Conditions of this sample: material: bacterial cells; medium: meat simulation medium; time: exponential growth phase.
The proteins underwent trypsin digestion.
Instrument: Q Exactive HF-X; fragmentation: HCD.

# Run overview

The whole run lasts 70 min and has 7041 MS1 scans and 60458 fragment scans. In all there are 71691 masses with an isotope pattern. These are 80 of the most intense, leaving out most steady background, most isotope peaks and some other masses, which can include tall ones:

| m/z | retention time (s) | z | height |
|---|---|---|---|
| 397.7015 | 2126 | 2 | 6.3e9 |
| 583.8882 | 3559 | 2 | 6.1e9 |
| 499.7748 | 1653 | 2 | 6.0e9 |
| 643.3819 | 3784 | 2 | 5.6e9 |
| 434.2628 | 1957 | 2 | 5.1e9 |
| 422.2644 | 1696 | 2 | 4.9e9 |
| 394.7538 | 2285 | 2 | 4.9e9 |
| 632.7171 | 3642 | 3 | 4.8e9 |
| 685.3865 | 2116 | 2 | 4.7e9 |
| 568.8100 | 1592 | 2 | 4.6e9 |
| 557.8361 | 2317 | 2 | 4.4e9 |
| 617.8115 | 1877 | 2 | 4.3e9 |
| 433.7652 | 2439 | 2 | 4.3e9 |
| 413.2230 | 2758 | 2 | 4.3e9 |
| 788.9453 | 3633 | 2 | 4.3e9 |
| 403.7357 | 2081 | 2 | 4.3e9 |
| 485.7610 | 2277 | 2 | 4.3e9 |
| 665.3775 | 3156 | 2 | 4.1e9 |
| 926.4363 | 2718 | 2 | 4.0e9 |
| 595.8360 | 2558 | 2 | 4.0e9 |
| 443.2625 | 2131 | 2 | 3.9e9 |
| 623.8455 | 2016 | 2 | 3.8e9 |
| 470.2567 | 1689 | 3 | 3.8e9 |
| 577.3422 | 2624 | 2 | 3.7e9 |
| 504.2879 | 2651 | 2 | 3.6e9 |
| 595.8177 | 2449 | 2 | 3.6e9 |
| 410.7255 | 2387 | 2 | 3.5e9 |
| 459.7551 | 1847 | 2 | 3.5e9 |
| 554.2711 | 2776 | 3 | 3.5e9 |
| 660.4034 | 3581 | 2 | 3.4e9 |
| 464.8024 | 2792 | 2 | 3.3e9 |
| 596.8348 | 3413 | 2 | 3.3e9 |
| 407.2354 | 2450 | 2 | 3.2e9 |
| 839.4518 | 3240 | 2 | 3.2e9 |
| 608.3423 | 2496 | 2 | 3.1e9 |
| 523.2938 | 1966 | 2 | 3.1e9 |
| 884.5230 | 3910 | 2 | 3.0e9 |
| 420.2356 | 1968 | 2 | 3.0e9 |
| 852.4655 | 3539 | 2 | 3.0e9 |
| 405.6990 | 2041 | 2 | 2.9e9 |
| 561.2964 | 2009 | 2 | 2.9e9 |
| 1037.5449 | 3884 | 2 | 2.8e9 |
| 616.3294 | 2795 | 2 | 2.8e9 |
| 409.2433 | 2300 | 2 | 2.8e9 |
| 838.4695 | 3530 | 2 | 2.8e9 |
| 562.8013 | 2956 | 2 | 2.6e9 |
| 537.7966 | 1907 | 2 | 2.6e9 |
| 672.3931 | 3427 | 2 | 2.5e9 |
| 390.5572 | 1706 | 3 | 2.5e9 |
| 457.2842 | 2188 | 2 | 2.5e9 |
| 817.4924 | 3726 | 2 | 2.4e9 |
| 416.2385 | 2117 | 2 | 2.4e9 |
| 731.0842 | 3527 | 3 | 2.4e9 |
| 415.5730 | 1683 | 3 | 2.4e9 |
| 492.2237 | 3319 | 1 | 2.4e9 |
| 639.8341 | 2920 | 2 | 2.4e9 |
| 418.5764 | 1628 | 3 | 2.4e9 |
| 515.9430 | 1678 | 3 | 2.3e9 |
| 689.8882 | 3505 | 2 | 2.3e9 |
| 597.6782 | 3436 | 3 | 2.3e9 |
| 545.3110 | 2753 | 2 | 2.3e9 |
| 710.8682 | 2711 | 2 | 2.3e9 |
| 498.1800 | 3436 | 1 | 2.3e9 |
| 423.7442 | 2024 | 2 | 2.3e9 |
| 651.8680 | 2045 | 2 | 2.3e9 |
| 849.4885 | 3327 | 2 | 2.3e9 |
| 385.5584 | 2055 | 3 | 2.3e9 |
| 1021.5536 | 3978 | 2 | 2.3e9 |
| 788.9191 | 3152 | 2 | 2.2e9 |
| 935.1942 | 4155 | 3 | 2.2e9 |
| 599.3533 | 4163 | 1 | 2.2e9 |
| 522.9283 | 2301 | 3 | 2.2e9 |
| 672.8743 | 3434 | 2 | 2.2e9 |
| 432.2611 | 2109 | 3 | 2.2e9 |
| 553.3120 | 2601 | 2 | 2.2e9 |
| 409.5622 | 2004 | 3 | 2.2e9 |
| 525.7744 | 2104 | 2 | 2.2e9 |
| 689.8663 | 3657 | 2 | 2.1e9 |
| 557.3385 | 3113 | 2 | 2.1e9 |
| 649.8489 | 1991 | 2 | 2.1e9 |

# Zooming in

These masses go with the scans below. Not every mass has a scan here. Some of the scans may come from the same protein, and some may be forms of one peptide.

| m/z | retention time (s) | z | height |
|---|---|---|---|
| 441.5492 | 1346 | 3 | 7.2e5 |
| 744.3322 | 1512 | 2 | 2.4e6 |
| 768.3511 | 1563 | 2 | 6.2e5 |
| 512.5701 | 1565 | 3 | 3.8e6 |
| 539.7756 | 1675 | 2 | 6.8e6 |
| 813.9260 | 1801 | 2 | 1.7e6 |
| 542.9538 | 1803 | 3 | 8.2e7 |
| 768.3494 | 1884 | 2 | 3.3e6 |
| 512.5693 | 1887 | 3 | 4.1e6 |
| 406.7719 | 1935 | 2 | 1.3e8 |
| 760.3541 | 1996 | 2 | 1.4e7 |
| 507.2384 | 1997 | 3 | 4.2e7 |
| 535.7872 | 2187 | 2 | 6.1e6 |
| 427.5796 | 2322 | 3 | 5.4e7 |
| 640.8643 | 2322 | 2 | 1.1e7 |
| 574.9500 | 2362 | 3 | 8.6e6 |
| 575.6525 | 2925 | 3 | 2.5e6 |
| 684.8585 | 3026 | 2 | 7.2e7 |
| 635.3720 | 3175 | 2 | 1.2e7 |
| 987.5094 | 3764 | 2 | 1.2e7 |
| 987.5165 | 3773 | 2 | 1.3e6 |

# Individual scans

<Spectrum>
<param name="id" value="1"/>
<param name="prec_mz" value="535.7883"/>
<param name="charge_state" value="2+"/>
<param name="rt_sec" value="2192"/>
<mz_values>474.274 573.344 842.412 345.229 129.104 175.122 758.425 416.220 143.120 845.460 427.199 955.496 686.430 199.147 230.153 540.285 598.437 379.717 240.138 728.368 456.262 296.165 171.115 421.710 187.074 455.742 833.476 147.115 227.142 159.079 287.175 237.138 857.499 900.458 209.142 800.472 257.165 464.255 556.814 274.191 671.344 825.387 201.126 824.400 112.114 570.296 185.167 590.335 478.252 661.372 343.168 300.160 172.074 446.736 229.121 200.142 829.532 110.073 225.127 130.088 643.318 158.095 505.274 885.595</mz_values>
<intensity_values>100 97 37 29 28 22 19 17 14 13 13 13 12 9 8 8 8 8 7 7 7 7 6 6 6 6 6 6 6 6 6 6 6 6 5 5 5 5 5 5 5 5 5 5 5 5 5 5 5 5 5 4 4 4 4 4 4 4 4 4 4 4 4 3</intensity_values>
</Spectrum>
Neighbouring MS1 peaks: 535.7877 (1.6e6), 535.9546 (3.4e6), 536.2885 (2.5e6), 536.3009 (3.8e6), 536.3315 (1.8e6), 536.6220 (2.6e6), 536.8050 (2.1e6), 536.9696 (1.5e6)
Fragment assignments: 129.10: y1-H2O, 130.09: y1-NH3, 143.12: a2, 147.12: y1, 171.12: b2, 300.16: b3, 643.32: y5, 900.46: y7
Ranking:
1. AVEKFDFSK (good)

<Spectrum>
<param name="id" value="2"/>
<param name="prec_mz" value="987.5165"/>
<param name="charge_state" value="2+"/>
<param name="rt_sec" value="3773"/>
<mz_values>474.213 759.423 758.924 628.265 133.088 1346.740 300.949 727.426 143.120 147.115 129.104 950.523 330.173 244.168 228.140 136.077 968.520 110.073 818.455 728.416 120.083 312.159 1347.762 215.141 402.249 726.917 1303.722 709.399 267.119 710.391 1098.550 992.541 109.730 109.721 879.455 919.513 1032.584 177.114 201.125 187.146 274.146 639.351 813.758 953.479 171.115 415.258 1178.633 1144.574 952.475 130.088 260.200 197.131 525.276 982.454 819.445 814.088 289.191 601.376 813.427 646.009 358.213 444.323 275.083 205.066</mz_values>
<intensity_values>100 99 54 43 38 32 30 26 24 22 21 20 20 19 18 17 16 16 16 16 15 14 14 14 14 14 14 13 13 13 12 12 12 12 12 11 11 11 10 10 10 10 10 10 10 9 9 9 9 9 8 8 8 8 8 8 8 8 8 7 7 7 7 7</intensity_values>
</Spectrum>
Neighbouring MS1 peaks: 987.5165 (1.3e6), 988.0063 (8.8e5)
Fragment assignments: 129.10: y1-H2O, 130.09: y1-NH3, 136.08: immonium Y, 147.12: y1, 201.13: y2-NH3, 289.19: y3, 601.38: y6, 628.27: b6, 879.46: y8, 982.45: b10, 992.54: y9, 1178.63: y11, 1346.74: y13
Ranking:
1. (-17.03)-QKEGSDPASVIYDALQAAK (good)

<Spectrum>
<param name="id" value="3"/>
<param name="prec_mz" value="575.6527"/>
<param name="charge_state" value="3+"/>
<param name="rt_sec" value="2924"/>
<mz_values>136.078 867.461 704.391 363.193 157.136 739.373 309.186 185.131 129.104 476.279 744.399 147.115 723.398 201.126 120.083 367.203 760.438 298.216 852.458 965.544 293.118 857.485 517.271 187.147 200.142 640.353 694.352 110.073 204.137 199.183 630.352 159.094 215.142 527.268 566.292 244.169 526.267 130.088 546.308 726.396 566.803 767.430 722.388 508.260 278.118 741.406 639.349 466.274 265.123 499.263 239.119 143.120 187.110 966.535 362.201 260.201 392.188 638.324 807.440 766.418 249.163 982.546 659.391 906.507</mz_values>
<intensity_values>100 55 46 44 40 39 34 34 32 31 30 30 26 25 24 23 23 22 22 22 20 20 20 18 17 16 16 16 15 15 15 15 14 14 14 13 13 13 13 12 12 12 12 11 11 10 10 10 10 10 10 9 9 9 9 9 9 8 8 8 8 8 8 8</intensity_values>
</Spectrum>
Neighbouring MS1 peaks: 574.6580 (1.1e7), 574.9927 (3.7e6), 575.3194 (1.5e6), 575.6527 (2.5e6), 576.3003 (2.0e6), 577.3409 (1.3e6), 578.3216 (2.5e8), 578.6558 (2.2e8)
Fragment assignments: 129.10: y1-H2O, 130.09: y1-NH3, 136.08: immonium Y, 147.12: y1, 200.14: a2, 363.19: y3, 392.19: internal YEV, 476.28: y4, 566.29: b10-H2O^2, 704.39: y6, 726.40: b7-H2O, 744.40: b7, 857.49: b8, 867.46: y7
Ranking:
1. NIKETSALYEVISEK as its M+1 isotope (good)

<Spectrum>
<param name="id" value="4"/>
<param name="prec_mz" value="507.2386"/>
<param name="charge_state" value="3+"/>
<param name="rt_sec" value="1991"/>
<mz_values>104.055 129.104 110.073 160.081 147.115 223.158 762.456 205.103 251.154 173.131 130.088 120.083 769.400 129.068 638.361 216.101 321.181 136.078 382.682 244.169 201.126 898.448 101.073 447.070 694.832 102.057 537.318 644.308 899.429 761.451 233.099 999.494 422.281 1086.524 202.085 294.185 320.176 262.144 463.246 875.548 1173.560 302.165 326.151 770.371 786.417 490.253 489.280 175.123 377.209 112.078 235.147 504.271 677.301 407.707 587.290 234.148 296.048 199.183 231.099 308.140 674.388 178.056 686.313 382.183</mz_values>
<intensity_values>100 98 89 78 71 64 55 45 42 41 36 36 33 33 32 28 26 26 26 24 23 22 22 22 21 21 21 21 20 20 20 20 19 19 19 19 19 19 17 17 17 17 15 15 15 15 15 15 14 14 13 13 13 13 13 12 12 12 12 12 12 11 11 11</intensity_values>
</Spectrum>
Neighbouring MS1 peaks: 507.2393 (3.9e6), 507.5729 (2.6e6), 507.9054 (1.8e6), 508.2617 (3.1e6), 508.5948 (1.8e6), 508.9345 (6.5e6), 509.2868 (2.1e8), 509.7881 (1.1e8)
Fragment assignments: 102.06: immonium E, 104.06: immonium M, 120.08: immonium F, 129.10: y1-H2O, 130.09: y1-NH3, 147.12: y1, 205.10: a2, 233.10: b2, 294.19: y2, 422.28: y3, 587.29: y10^2, 638.36: y5, 644.31: y11^2, 686.31: y12-NH3^2, 694.83: y12^2, 769.40: y6, 898.45: y7, 999.49: y8, 1086.52: y9, 1173.56: y10
Ranking:
1. MTNSSTEMTDKFK (firm)

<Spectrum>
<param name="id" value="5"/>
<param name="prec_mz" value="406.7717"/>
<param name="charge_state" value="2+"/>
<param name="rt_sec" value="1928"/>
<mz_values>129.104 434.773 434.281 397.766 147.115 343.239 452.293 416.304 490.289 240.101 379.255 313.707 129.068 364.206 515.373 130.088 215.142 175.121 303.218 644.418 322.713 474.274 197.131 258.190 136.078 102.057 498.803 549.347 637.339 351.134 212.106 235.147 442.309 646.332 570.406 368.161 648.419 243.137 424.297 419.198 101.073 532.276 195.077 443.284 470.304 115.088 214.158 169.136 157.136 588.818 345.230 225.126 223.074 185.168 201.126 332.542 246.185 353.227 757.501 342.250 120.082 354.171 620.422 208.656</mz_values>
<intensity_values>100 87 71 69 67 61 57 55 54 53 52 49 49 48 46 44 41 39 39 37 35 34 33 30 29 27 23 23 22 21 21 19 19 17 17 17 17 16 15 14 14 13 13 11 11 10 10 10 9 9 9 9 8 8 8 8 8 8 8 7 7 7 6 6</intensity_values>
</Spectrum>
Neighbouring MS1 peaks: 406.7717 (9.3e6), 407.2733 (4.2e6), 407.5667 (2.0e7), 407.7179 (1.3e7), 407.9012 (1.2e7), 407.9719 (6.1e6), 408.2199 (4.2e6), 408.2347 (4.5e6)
Fragment assignments: 102.06: a1, 129.10: y1-H2O, 130.09: y1-NH3, 147.12: y1, 215.14: a2, 225.13: b2-H2O, 243.14: b2, 246.19: y2, 342.25: y6^2, 343.24: y3, 353.23: b3-H2O, 397.77: precursor-H2O^2, 424.30: y4-H2O, 442.31: y4, 452.29: b4-H2O, 470.30: b4, 549.35: b5-H2O, 570.41: y5, 648.42: b6-H2O
Ranking:
1. ELKVPVK (firm)

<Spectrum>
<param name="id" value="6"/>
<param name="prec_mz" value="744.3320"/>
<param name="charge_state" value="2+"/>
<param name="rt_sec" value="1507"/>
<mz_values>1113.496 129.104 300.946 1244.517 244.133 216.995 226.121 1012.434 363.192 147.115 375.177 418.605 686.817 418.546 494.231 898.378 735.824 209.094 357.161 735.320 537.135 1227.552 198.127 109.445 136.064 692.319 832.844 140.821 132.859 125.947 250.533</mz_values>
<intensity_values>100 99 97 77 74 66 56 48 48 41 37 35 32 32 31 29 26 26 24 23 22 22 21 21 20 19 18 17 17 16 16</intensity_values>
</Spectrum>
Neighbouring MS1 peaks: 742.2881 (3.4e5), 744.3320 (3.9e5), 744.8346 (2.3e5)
Fragment assignments: 129.10: y1-H2O, 147.12: y1, 226.12: b2-H2O, 244.13: b2, 357.16: b3-H2O, 363.19: y3, 375.18: b3, 494.23: y4, 686.82: y12^2, 735.32: precursor-H2O^2, 735.82: precursor-NH3^2, 898.38: y8, 1012.43: y9, 1113.50: y10, 1244.52: y11
Ranking:
1. DKMTNSSTEMTDK (firm)

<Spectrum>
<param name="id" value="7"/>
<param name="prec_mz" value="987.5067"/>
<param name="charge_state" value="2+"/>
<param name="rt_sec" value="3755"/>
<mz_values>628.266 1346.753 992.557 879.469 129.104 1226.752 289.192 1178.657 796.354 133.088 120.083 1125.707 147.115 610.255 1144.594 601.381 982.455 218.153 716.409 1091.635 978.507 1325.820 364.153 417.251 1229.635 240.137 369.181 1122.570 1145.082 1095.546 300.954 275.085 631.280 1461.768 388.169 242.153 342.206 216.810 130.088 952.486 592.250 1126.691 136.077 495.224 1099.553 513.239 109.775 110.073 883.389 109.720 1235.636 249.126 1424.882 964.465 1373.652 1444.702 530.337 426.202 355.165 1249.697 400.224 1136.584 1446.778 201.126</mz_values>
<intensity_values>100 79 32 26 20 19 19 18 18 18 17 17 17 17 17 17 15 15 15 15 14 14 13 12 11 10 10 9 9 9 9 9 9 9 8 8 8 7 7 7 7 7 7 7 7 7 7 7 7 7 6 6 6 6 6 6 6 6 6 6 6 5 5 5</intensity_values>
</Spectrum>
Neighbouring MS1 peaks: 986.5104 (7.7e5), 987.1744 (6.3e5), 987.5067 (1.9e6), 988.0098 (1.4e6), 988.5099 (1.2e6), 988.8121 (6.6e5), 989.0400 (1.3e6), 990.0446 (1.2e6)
The same precursor as scan 2 and at about the same time. Recurring here: scan 2's b10, y1, y3, y6, y8, y9, y11 and y13.
Fragment assignments: 129.10: y1-H2O, 130.09: y1-NH3, 136.08: immonium Y, 147.12: y1, 201.13: y2-NH3, 218.15: y2, 240.14: b2, 242.15: internal LQ, 289.19: y3, 369.18: b3, 400.22: y4-NH3, 417.25: y4, 426.20: b4, 495.22: b5-H2O, 513.24: b5, 530.34: y5, 601.38: y6, 610.26: b6-H2O, 628.27: b6, 716.41: y7, 796.35: b8, 879.47: y8, 883.39: b9, 978.51: precursor-H2O^2, 982.46: b10, 992.56: y9, 1091.64: y10, 1095.55: b11, 1178.66: y11, 1249.70: y12, 1346.75: y13, 1373.65: b13, 1461.77: y14
Ranking:
1. (-17.03)-QKEGSDPASVIYDALQAAK (firm)

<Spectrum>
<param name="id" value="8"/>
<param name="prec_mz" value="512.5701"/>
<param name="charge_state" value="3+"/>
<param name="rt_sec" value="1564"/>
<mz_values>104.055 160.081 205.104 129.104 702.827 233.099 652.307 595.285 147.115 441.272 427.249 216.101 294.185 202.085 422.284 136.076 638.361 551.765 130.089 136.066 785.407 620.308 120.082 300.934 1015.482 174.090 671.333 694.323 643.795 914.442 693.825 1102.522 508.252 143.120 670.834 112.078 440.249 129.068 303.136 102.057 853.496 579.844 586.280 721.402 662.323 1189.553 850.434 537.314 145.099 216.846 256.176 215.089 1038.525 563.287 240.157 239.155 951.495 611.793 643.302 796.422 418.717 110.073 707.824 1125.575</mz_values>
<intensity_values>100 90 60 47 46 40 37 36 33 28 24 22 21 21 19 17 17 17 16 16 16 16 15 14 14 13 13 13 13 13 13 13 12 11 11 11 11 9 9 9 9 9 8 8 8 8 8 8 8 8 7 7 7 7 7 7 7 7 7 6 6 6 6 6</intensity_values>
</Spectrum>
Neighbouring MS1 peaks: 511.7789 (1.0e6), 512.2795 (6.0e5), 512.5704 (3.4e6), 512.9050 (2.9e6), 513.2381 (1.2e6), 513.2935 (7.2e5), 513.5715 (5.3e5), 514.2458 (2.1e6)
Compared with scan 4, this peptide measures about 15.99 Da heavier. Recurring here: that scan's b2, y1, y2, y3 and y5. Moved by the same mass: scan 4's y6 to 785.41, y7 to 914.44, y8 to 1015.48, y9 to 1102.52, y10 to 1189.55.
Fragment assignments: 102.06: immonium E, 104.06: immonium M, 120.08: immonium F, 129.10: y1-H2O, 130.09: y1-NH3, 147.12: y1, 174.09: internal NS-CO, 202.09: internal NS, 205.10: a2, 215.09: b2-H2O, 216.10: internal TN, 233.10: b2, 294.19: y2, 303.14: internal TNS, 422.28: y3, 508.25: y8^2, 537.31: y4, 551.77: y9^2, 563.29: y10-CH4SO^2, 586.28: y10-H2O^2, 595.29: y10^2, 620.31: y11-CH4SO^2, 638.36: y5, 643.30: y11-H2O^2, 643.80: y11-NH3^2, 652.31: y11^2, 670.83: y12-CH4SO^2, 671.33: y12-CH4SO^2 iso1, 693.83: y12-H2O^2, 694.32: y12-NH3^2, 702.83: y12^2, 721.40: y6-CH4SO, 785.41: y6, 914.44: y7, 951.50: y8-CH4SO, 1015.48: y8, 1038.53: y9-CH4SO, 1102.52: y9, 1189.55: y10
Ranking:
1. MTNSSTEM(+15.99)TDKFK (firm)

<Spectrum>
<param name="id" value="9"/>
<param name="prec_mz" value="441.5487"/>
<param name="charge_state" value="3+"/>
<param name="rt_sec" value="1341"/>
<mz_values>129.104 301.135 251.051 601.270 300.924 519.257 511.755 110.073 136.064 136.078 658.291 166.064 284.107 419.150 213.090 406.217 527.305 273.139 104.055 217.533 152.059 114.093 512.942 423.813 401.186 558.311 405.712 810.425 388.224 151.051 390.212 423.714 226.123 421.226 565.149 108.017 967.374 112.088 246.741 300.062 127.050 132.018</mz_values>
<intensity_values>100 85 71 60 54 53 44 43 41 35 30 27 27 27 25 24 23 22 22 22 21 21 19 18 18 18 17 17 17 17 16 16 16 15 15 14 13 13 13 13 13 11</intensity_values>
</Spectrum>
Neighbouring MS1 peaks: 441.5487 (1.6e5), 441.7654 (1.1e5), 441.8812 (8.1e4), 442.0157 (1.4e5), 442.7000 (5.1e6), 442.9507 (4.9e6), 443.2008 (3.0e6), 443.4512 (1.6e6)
Fragment assignments: 110.07: immonium H, 112.09: immonium R-NH3, 136.08: immonium Y, 273.14: a2, 301.14: b2, 390.21: y3, 405.71: y6^2, 511.76: y8^2, 519.26: y4, 810.43: y6
Ranking:
1. YHPDYKETNR (good)

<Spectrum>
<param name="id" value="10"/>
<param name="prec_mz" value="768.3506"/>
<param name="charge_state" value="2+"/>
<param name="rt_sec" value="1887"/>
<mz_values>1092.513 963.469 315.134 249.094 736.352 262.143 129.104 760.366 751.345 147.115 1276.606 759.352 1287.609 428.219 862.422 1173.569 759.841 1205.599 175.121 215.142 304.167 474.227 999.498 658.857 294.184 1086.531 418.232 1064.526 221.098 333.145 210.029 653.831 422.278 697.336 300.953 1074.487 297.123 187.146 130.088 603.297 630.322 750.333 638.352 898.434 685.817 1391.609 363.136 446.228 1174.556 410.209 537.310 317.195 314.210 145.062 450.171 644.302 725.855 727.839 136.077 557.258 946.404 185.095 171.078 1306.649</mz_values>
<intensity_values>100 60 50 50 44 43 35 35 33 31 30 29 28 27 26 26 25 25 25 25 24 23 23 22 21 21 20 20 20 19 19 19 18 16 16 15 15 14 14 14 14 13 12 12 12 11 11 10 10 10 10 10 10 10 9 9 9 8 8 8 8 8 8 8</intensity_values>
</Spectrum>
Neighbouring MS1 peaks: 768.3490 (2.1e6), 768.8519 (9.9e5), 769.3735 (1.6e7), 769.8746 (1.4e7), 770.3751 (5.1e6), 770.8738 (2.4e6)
The same neutral mass as scan 8, at another charge, but 5 min later. A modification may sit on another residue here, which would move the fragments between the two sites. Recurring here: that scan's y1, y2, y3, y4 and y5.
Fragment assignments: 129.10: y1-H2O, 130.09: y1-NH3, 147.12: y1, 185.10: b2-CH4SO, 221.10: a2, 249.09: b2, 294.18: y2, 363.14: b3, 422.28: y3, 450.17: b4, 537.31: y4, 638.35: y5, 644.30: y11^2, 685.82: y12-H2O^2, 736.35: precursor-CH4SO^2, 759.35: precursor-H2O^2, 759.84: precursor-NH3^2, 898.43: y7, 999.50: y8, 1086.53: y9, 1173.57: y10, 1287.61: y11
Ranking:
1. M(+15.99)TNSSTEMTDKFK (firm)

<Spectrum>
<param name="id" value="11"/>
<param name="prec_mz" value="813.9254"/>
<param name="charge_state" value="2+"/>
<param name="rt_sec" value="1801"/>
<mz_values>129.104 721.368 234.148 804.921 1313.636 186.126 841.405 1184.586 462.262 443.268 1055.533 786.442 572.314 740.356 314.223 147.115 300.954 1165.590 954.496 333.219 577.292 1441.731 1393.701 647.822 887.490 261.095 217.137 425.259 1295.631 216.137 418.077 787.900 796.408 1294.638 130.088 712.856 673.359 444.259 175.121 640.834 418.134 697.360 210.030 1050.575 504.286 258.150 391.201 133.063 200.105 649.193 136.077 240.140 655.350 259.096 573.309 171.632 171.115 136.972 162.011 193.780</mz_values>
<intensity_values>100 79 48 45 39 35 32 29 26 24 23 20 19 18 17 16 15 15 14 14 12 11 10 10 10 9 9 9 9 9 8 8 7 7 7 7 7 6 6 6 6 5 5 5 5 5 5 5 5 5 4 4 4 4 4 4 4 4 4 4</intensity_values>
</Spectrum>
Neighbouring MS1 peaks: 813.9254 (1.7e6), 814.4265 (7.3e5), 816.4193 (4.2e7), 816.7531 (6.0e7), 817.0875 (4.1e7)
Fragment assignments: 129.10: y1-H2O, 130.09: y1-NH3, 136.08: immonium Y, 147.12: y1, 186.13: b2, 216.14: y2-H2O, 234.15: y2, 240.14: internal KE-H2O, 258.15: internal KE, 259.10: internal EE, 314.22: b3, 333.22: y3, 425.26: b4-H2O, 443.27: b4, 462.26: y4, 572.31: b5, 577.29: y5, 647.82: b11^2, 655.35: b6-H2O, 673.36: b6, 697.36: b12^2, 712.86: y12-NH3^2, 721.37: y12^2, 740.36: y6, 786.44: b7, 804.92: precursor-H2O^2, 841.41: y7, 887.49: b8, 954.50: y8, 1050.58: b9, 1055.53: y9, 1165.59: b10, 1184.59: y10, 1294.64: b11, 1295.63: y11-H2O, 1313.64: y11, 1393.70: b12, 1441.73: y12
Ranking:
1. GKKEETLTYDEVSK (firm)

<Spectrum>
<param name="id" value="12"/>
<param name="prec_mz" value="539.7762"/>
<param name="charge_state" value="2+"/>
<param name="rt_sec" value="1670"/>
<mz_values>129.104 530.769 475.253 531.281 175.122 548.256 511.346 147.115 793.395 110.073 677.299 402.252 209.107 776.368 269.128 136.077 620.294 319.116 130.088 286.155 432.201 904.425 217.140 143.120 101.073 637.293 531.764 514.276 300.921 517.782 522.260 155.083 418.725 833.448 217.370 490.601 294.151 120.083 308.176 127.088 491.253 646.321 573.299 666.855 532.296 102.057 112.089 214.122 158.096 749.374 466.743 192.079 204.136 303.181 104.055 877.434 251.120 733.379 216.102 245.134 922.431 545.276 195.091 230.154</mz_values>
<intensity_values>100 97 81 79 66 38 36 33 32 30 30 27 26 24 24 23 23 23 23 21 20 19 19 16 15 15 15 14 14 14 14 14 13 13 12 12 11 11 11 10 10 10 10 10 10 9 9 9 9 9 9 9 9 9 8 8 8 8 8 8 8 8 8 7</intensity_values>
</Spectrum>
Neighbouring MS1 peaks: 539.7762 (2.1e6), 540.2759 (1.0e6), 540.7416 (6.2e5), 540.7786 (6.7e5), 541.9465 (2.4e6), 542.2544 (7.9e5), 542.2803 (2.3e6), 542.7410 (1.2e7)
Fragment assignments: 101.07: immonium Q, 102.06: a1, 112.09: immonium R-NH3, 120.08: immonium F, 158.10: y1-NH3, 175.12: y1, 269.13: b2-NH3, 286.16: b2, 303.18: y2, 402.25: y3, 466.74: y7-NH3^2, 475.25: y7^2, 530.77: precursor-H2O^2, 548.26: b4, 646.32: y5, 677.30: b5, 776.37: b6, 793.40: y6, 904.43: b7
Ranking:
1. ERFDEVQR (firm)

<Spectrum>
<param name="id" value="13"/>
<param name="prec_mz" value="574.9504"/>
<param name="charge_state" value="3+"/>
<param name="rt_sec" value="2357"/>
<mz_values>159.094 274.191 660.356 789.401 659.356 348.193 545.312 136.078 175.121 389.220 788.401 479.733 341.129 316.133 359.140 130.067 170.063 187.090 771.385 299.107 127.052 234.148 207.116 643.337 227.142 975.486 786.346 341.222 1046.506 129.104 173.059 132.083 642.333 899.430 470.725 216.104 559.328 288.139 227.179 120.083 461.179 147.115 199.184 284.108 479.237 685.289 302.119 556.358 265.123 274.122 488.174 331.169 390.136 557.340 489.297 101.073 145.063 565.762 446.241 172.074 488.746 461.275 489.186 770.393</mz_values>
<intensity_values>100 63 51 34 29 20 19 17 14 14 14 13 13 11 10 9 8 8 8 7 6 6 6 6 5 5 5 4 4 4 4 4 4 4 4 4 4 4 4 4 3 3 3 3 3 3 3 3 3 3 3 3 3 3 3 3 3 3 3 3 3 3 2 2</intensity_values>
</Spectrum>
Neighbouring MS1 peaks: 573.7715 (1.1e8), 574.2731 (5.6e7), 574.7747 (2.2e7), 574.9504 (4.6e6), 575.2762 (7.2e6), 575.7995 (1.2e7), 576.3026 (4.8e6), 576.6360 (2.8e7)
Fragment assignments: 101.07: immonium Q, 120.08: immonium F, 136.08: immonium Y, 175.12: y1, 207.12: a2, 685.29: y5, 771.39: y13-H2O^2, 786.35: y6, 899.43: y7, 1046.51: y8
Ranking:
1. YAQNTVFLTDEHER (good)
Likely interfering peptide: GDWENGVDVR (2+, m/z 573.77): 173.06: b2, 274.19: y2, 359.14: b3, 389.22: y3, 545.31: y5, 659.36: y6, 788.40: y7

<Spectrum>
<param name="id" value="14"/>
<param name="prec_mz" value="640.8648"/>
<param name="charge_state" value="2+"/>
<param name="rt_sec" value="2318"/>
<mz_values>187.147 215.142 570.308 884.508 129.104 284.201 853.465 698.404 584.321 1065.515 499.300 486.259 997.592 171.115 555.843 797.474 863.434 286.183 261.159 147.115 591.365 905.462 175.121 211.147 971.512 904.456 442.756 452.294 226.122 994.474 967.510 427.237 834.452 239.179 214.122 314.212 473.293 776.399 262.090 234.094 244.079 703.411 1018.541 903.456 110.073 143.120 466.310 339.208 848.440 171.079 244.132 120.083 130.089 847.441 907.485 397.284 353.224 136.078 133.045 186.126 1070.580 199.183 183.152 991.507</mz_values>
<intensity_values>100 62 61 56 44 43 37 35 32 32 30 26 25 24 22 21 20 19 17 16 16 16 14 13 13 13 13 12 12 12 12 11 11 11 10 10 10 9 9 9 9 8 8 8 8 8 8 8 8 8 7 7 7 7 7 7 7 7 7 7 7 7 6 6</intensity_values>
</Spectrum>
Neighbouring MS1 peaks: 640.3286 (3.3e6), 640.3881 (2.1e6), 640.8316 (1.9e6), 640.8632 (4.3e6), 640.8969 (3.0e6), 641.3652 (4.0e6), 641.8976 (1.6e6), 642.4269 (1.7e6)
Fragment assignments: 110.07: immonium H, 129.10: y1-H2O, 130.09: y1-NH3, 147.12: y1, 183.15: a2, 211.15: b2, 244.13: y2-NH3, 261.16: y2, 486.26: y8^2, 584.32: y10^2, 703.41: y6, 834.45: y7, 907.49: b8, 971.51: y8, 1070.58: y9
Ranking:
1. IPVHMVETINK (firm)
Likely interfering peptide: TIAMSSTDGLQR (2+, m/z 640.33): 175.12: y1, 215.14: b2, 286.18: b3, 473.29: y4, 776.40: y7, 863.43: y8, 994.47: y9, 1065.52: y10

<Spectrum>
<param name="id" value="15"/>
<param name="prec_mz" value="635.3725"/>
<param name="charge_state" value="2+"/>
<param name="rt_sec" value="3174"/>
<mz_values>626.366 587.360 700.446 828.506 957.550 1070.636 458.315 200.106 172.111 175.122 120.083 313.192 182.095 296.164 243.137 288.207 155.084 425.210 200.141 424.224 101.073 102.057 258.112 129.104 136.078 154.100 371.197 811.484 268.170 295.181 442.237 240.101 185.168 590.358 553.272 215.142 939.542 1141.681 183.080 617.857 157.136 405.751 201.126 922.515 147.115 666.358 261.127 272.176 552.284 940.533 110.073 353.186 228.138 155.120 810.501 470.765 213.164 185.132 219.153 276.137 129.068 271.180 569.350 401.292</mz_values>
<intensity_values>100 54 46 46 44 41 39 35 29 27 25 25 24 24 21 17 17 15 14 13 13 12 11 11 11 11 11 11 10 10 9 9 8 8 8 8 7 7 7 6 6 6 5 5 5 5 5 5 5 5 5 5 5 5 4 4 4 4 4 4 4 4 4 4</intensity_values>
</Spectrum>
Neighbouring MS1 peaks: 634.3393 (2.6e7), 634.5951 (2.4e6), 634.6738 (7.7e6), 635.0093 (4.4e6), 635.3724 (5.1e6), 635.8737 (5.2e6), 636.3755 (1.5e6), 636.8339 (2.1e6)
Fragment assignments: 101.07: a1, 102.06: immonium E, 157.14: internal AL-CO, 172.11: a2, 175.12: y1, 182.10: b2-H2O, 183.08: b2-NH3, 185.13: internal AL, 200.11: b2, 215.14: internal LE-CO, 240.10: internal EQ-H2O, 243.14: internal LE, 258.11: internal EQ, 271.18: y2-NH3, 288.21: y2, 295.18: b3-H2O, 296.16: b3-NH3, 313.19: b3, 353.19: internal LEQ-H2O, 371.20: internal LEQ, 401.29: y3, 405.75: y7-H2O^2, 424.22: b4-H2O, 425.21: b4-NH3, 442.24: b4, 458.32: y4, 470.77: y8-NH3^2, 552.28: b5-H2O, 553.27: b5-NH3, 569.35: y5-H2O, 587.36: y5, 626.37: precursor-H2O^2, 666.36: b6-NH3, 700.45: y6, 810.50: y7-H2O, 811.48: y7-NH3, 828.51: y7, 939.54: y8-H2O, 957.55: y8, 1070.64: y9, 1141.68: y10
Ranking:
1. QALEQIEGIIR (firm)

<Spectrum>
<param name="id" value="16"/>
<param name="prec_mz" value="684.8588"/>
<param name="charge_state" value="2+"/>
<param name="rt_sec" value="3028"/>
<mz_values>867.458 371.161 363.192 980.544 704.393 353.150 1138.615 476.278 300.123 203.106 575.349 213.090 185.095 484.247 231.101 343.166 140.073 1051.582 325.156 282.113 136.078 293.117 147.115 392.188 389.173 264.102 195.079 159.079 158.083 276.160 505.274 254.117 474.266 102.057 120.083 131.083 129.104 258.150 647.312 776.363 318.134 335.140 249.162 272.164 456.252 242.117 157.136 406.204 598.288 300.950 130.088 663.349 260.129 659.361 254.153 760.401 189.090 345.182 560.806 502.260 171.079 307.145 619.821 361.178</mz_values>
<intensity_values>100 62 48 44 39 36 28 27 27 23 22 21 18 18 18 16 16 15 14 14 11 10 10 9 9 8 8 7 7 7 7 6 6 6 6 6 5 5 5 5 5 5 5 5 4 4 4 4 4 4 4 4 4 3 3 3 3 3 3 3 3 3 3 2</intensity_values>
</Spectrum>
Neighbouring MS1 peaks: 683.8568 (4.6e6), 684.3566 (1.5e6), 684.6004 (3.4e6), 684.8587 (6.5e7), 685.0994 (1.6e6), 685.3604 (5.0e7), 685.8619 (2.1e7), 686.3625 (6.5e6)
Fragment assignments: 102.06: a1, 129.10: y1-H2O, 130.09: y1-NH3, 131.08: internal SA-CO, 136.08: immonium Y, 147.12: y1, 159.08: internal SA, 171.08: internal TS-H2O, 189.09: internal TS, 203.11: a2, 213.09: b2-H2O, 231.10: b2, 242.12: internal TSA-H2O, 254.15: internal SAL-H2O, 258.15: y2-H2O, 260.13: internal TSA, 272.16: internal SAL, 276.16: y2, 293.12: internal YE, 300.12: b3-H2O, 318.13: b3, 345.18: y3-H2O, 361.18: a4, 363.19: y3, 371.16: b4-H2O, 389.17: b4, 392.19: internal YEV, 406.20: internal LYE, 474.27: a5, 476.28: y4, 484.25: b5-H2O, 502.26: b5, 505.27: internal LYEV, 560.81: y10-H2O^2, 575.35: y5, 647.31: b6-H2O, 704.39: y6, 776.36: b7-H2O, 867.46: y7, 980.54: y8, 1051.58: y9, 1138.62: y10
Ranking:
1. ETSALYEVISEK (firm)

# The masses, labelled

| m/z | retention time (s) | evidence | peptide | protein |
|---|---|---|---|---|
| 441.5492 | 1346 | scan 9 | YHPDYKETNR | rnyF |
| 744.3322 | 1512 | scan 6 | DKMTNSSTEMTDK | ftsY |
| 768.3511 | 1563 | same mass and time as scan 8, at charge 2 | MTNSSTEM(+15.99)TDKFK | ftsY |
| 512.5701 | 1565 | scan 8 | MTNSSTEM(+15.99)TDKFK | ftsY |
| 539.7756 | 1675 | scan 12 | ERFDEVQR | rnyF |
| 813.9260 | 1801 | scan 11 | GKKEETLTYDEVSK | sigA |
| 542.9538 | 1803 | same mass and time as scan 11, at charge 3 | GKKEETLTYDEVSK | sigA |
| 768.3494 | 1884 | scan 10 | M(+15.99)TNSSTEMTDKFK | ftsY |
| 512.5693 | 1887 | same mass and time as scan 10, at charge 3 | M(+15.99)TNSSTEMTDKFK | ftsY |
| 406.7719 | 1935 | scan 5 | ELKVPVK | ftsY |
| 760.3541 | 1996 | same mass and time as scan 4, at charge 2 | MTNSSTEMTDKFK | ftsY |
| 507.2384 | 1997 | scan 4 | MTNSSTEMTDKFK | ftsY |
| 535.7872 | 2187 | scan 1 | AVEKFDFSK | sigA |
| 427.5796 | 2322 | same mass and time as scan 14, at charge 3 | IPVHMVETINK | sigA |
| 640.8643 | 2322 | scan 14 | IPVHMVETINK | sigA |
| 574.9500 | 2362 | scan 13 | YAQNTVFLTDEHER | S9 family serine peptidase (A0A1D2L570) |
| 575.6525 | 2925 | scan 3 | NIKETSALYEVISEK as its M+1 isotope | ftsY |
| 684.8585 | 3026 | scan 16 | ETSALYEVISEK | ftsY |
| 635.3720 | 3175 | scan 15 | QALEQIEGIIR | D-3-phosphoglycerate dehydrogenase (A0A2X0RND6) |
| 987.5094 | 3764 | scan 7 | (-17.03)-QKEGSDPASVIYDALQAAK | ftsY |
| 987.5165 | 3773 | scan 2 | (-17.03)-QKEGSDPASVIYDALQAAK | ftsY |

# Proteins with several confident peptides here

- Scans 1, 11 and 14: 3 peptides of RNA polymerase sigma factor SigA (sigA, A0A1D2LHL7). These scans cover residues 23-36, 165-173 and 202-212 of its 362 residues.
- Scans 2, 3, 4, 5, 6, 7, 8, 10 and 16: 6 peptides of Signal recognition particle receptor FtsY (ftsY, A0A1D2KXM9). These scans cover residues 9-23, 84-98, 181-199 and 290-296 of its 330 residues.
- Scans 9 and 12: 2 peptides of Regulator (rnyF, A0A1D2LH24). These scans cover residues 55-62 and 66-75 of its 149 residues.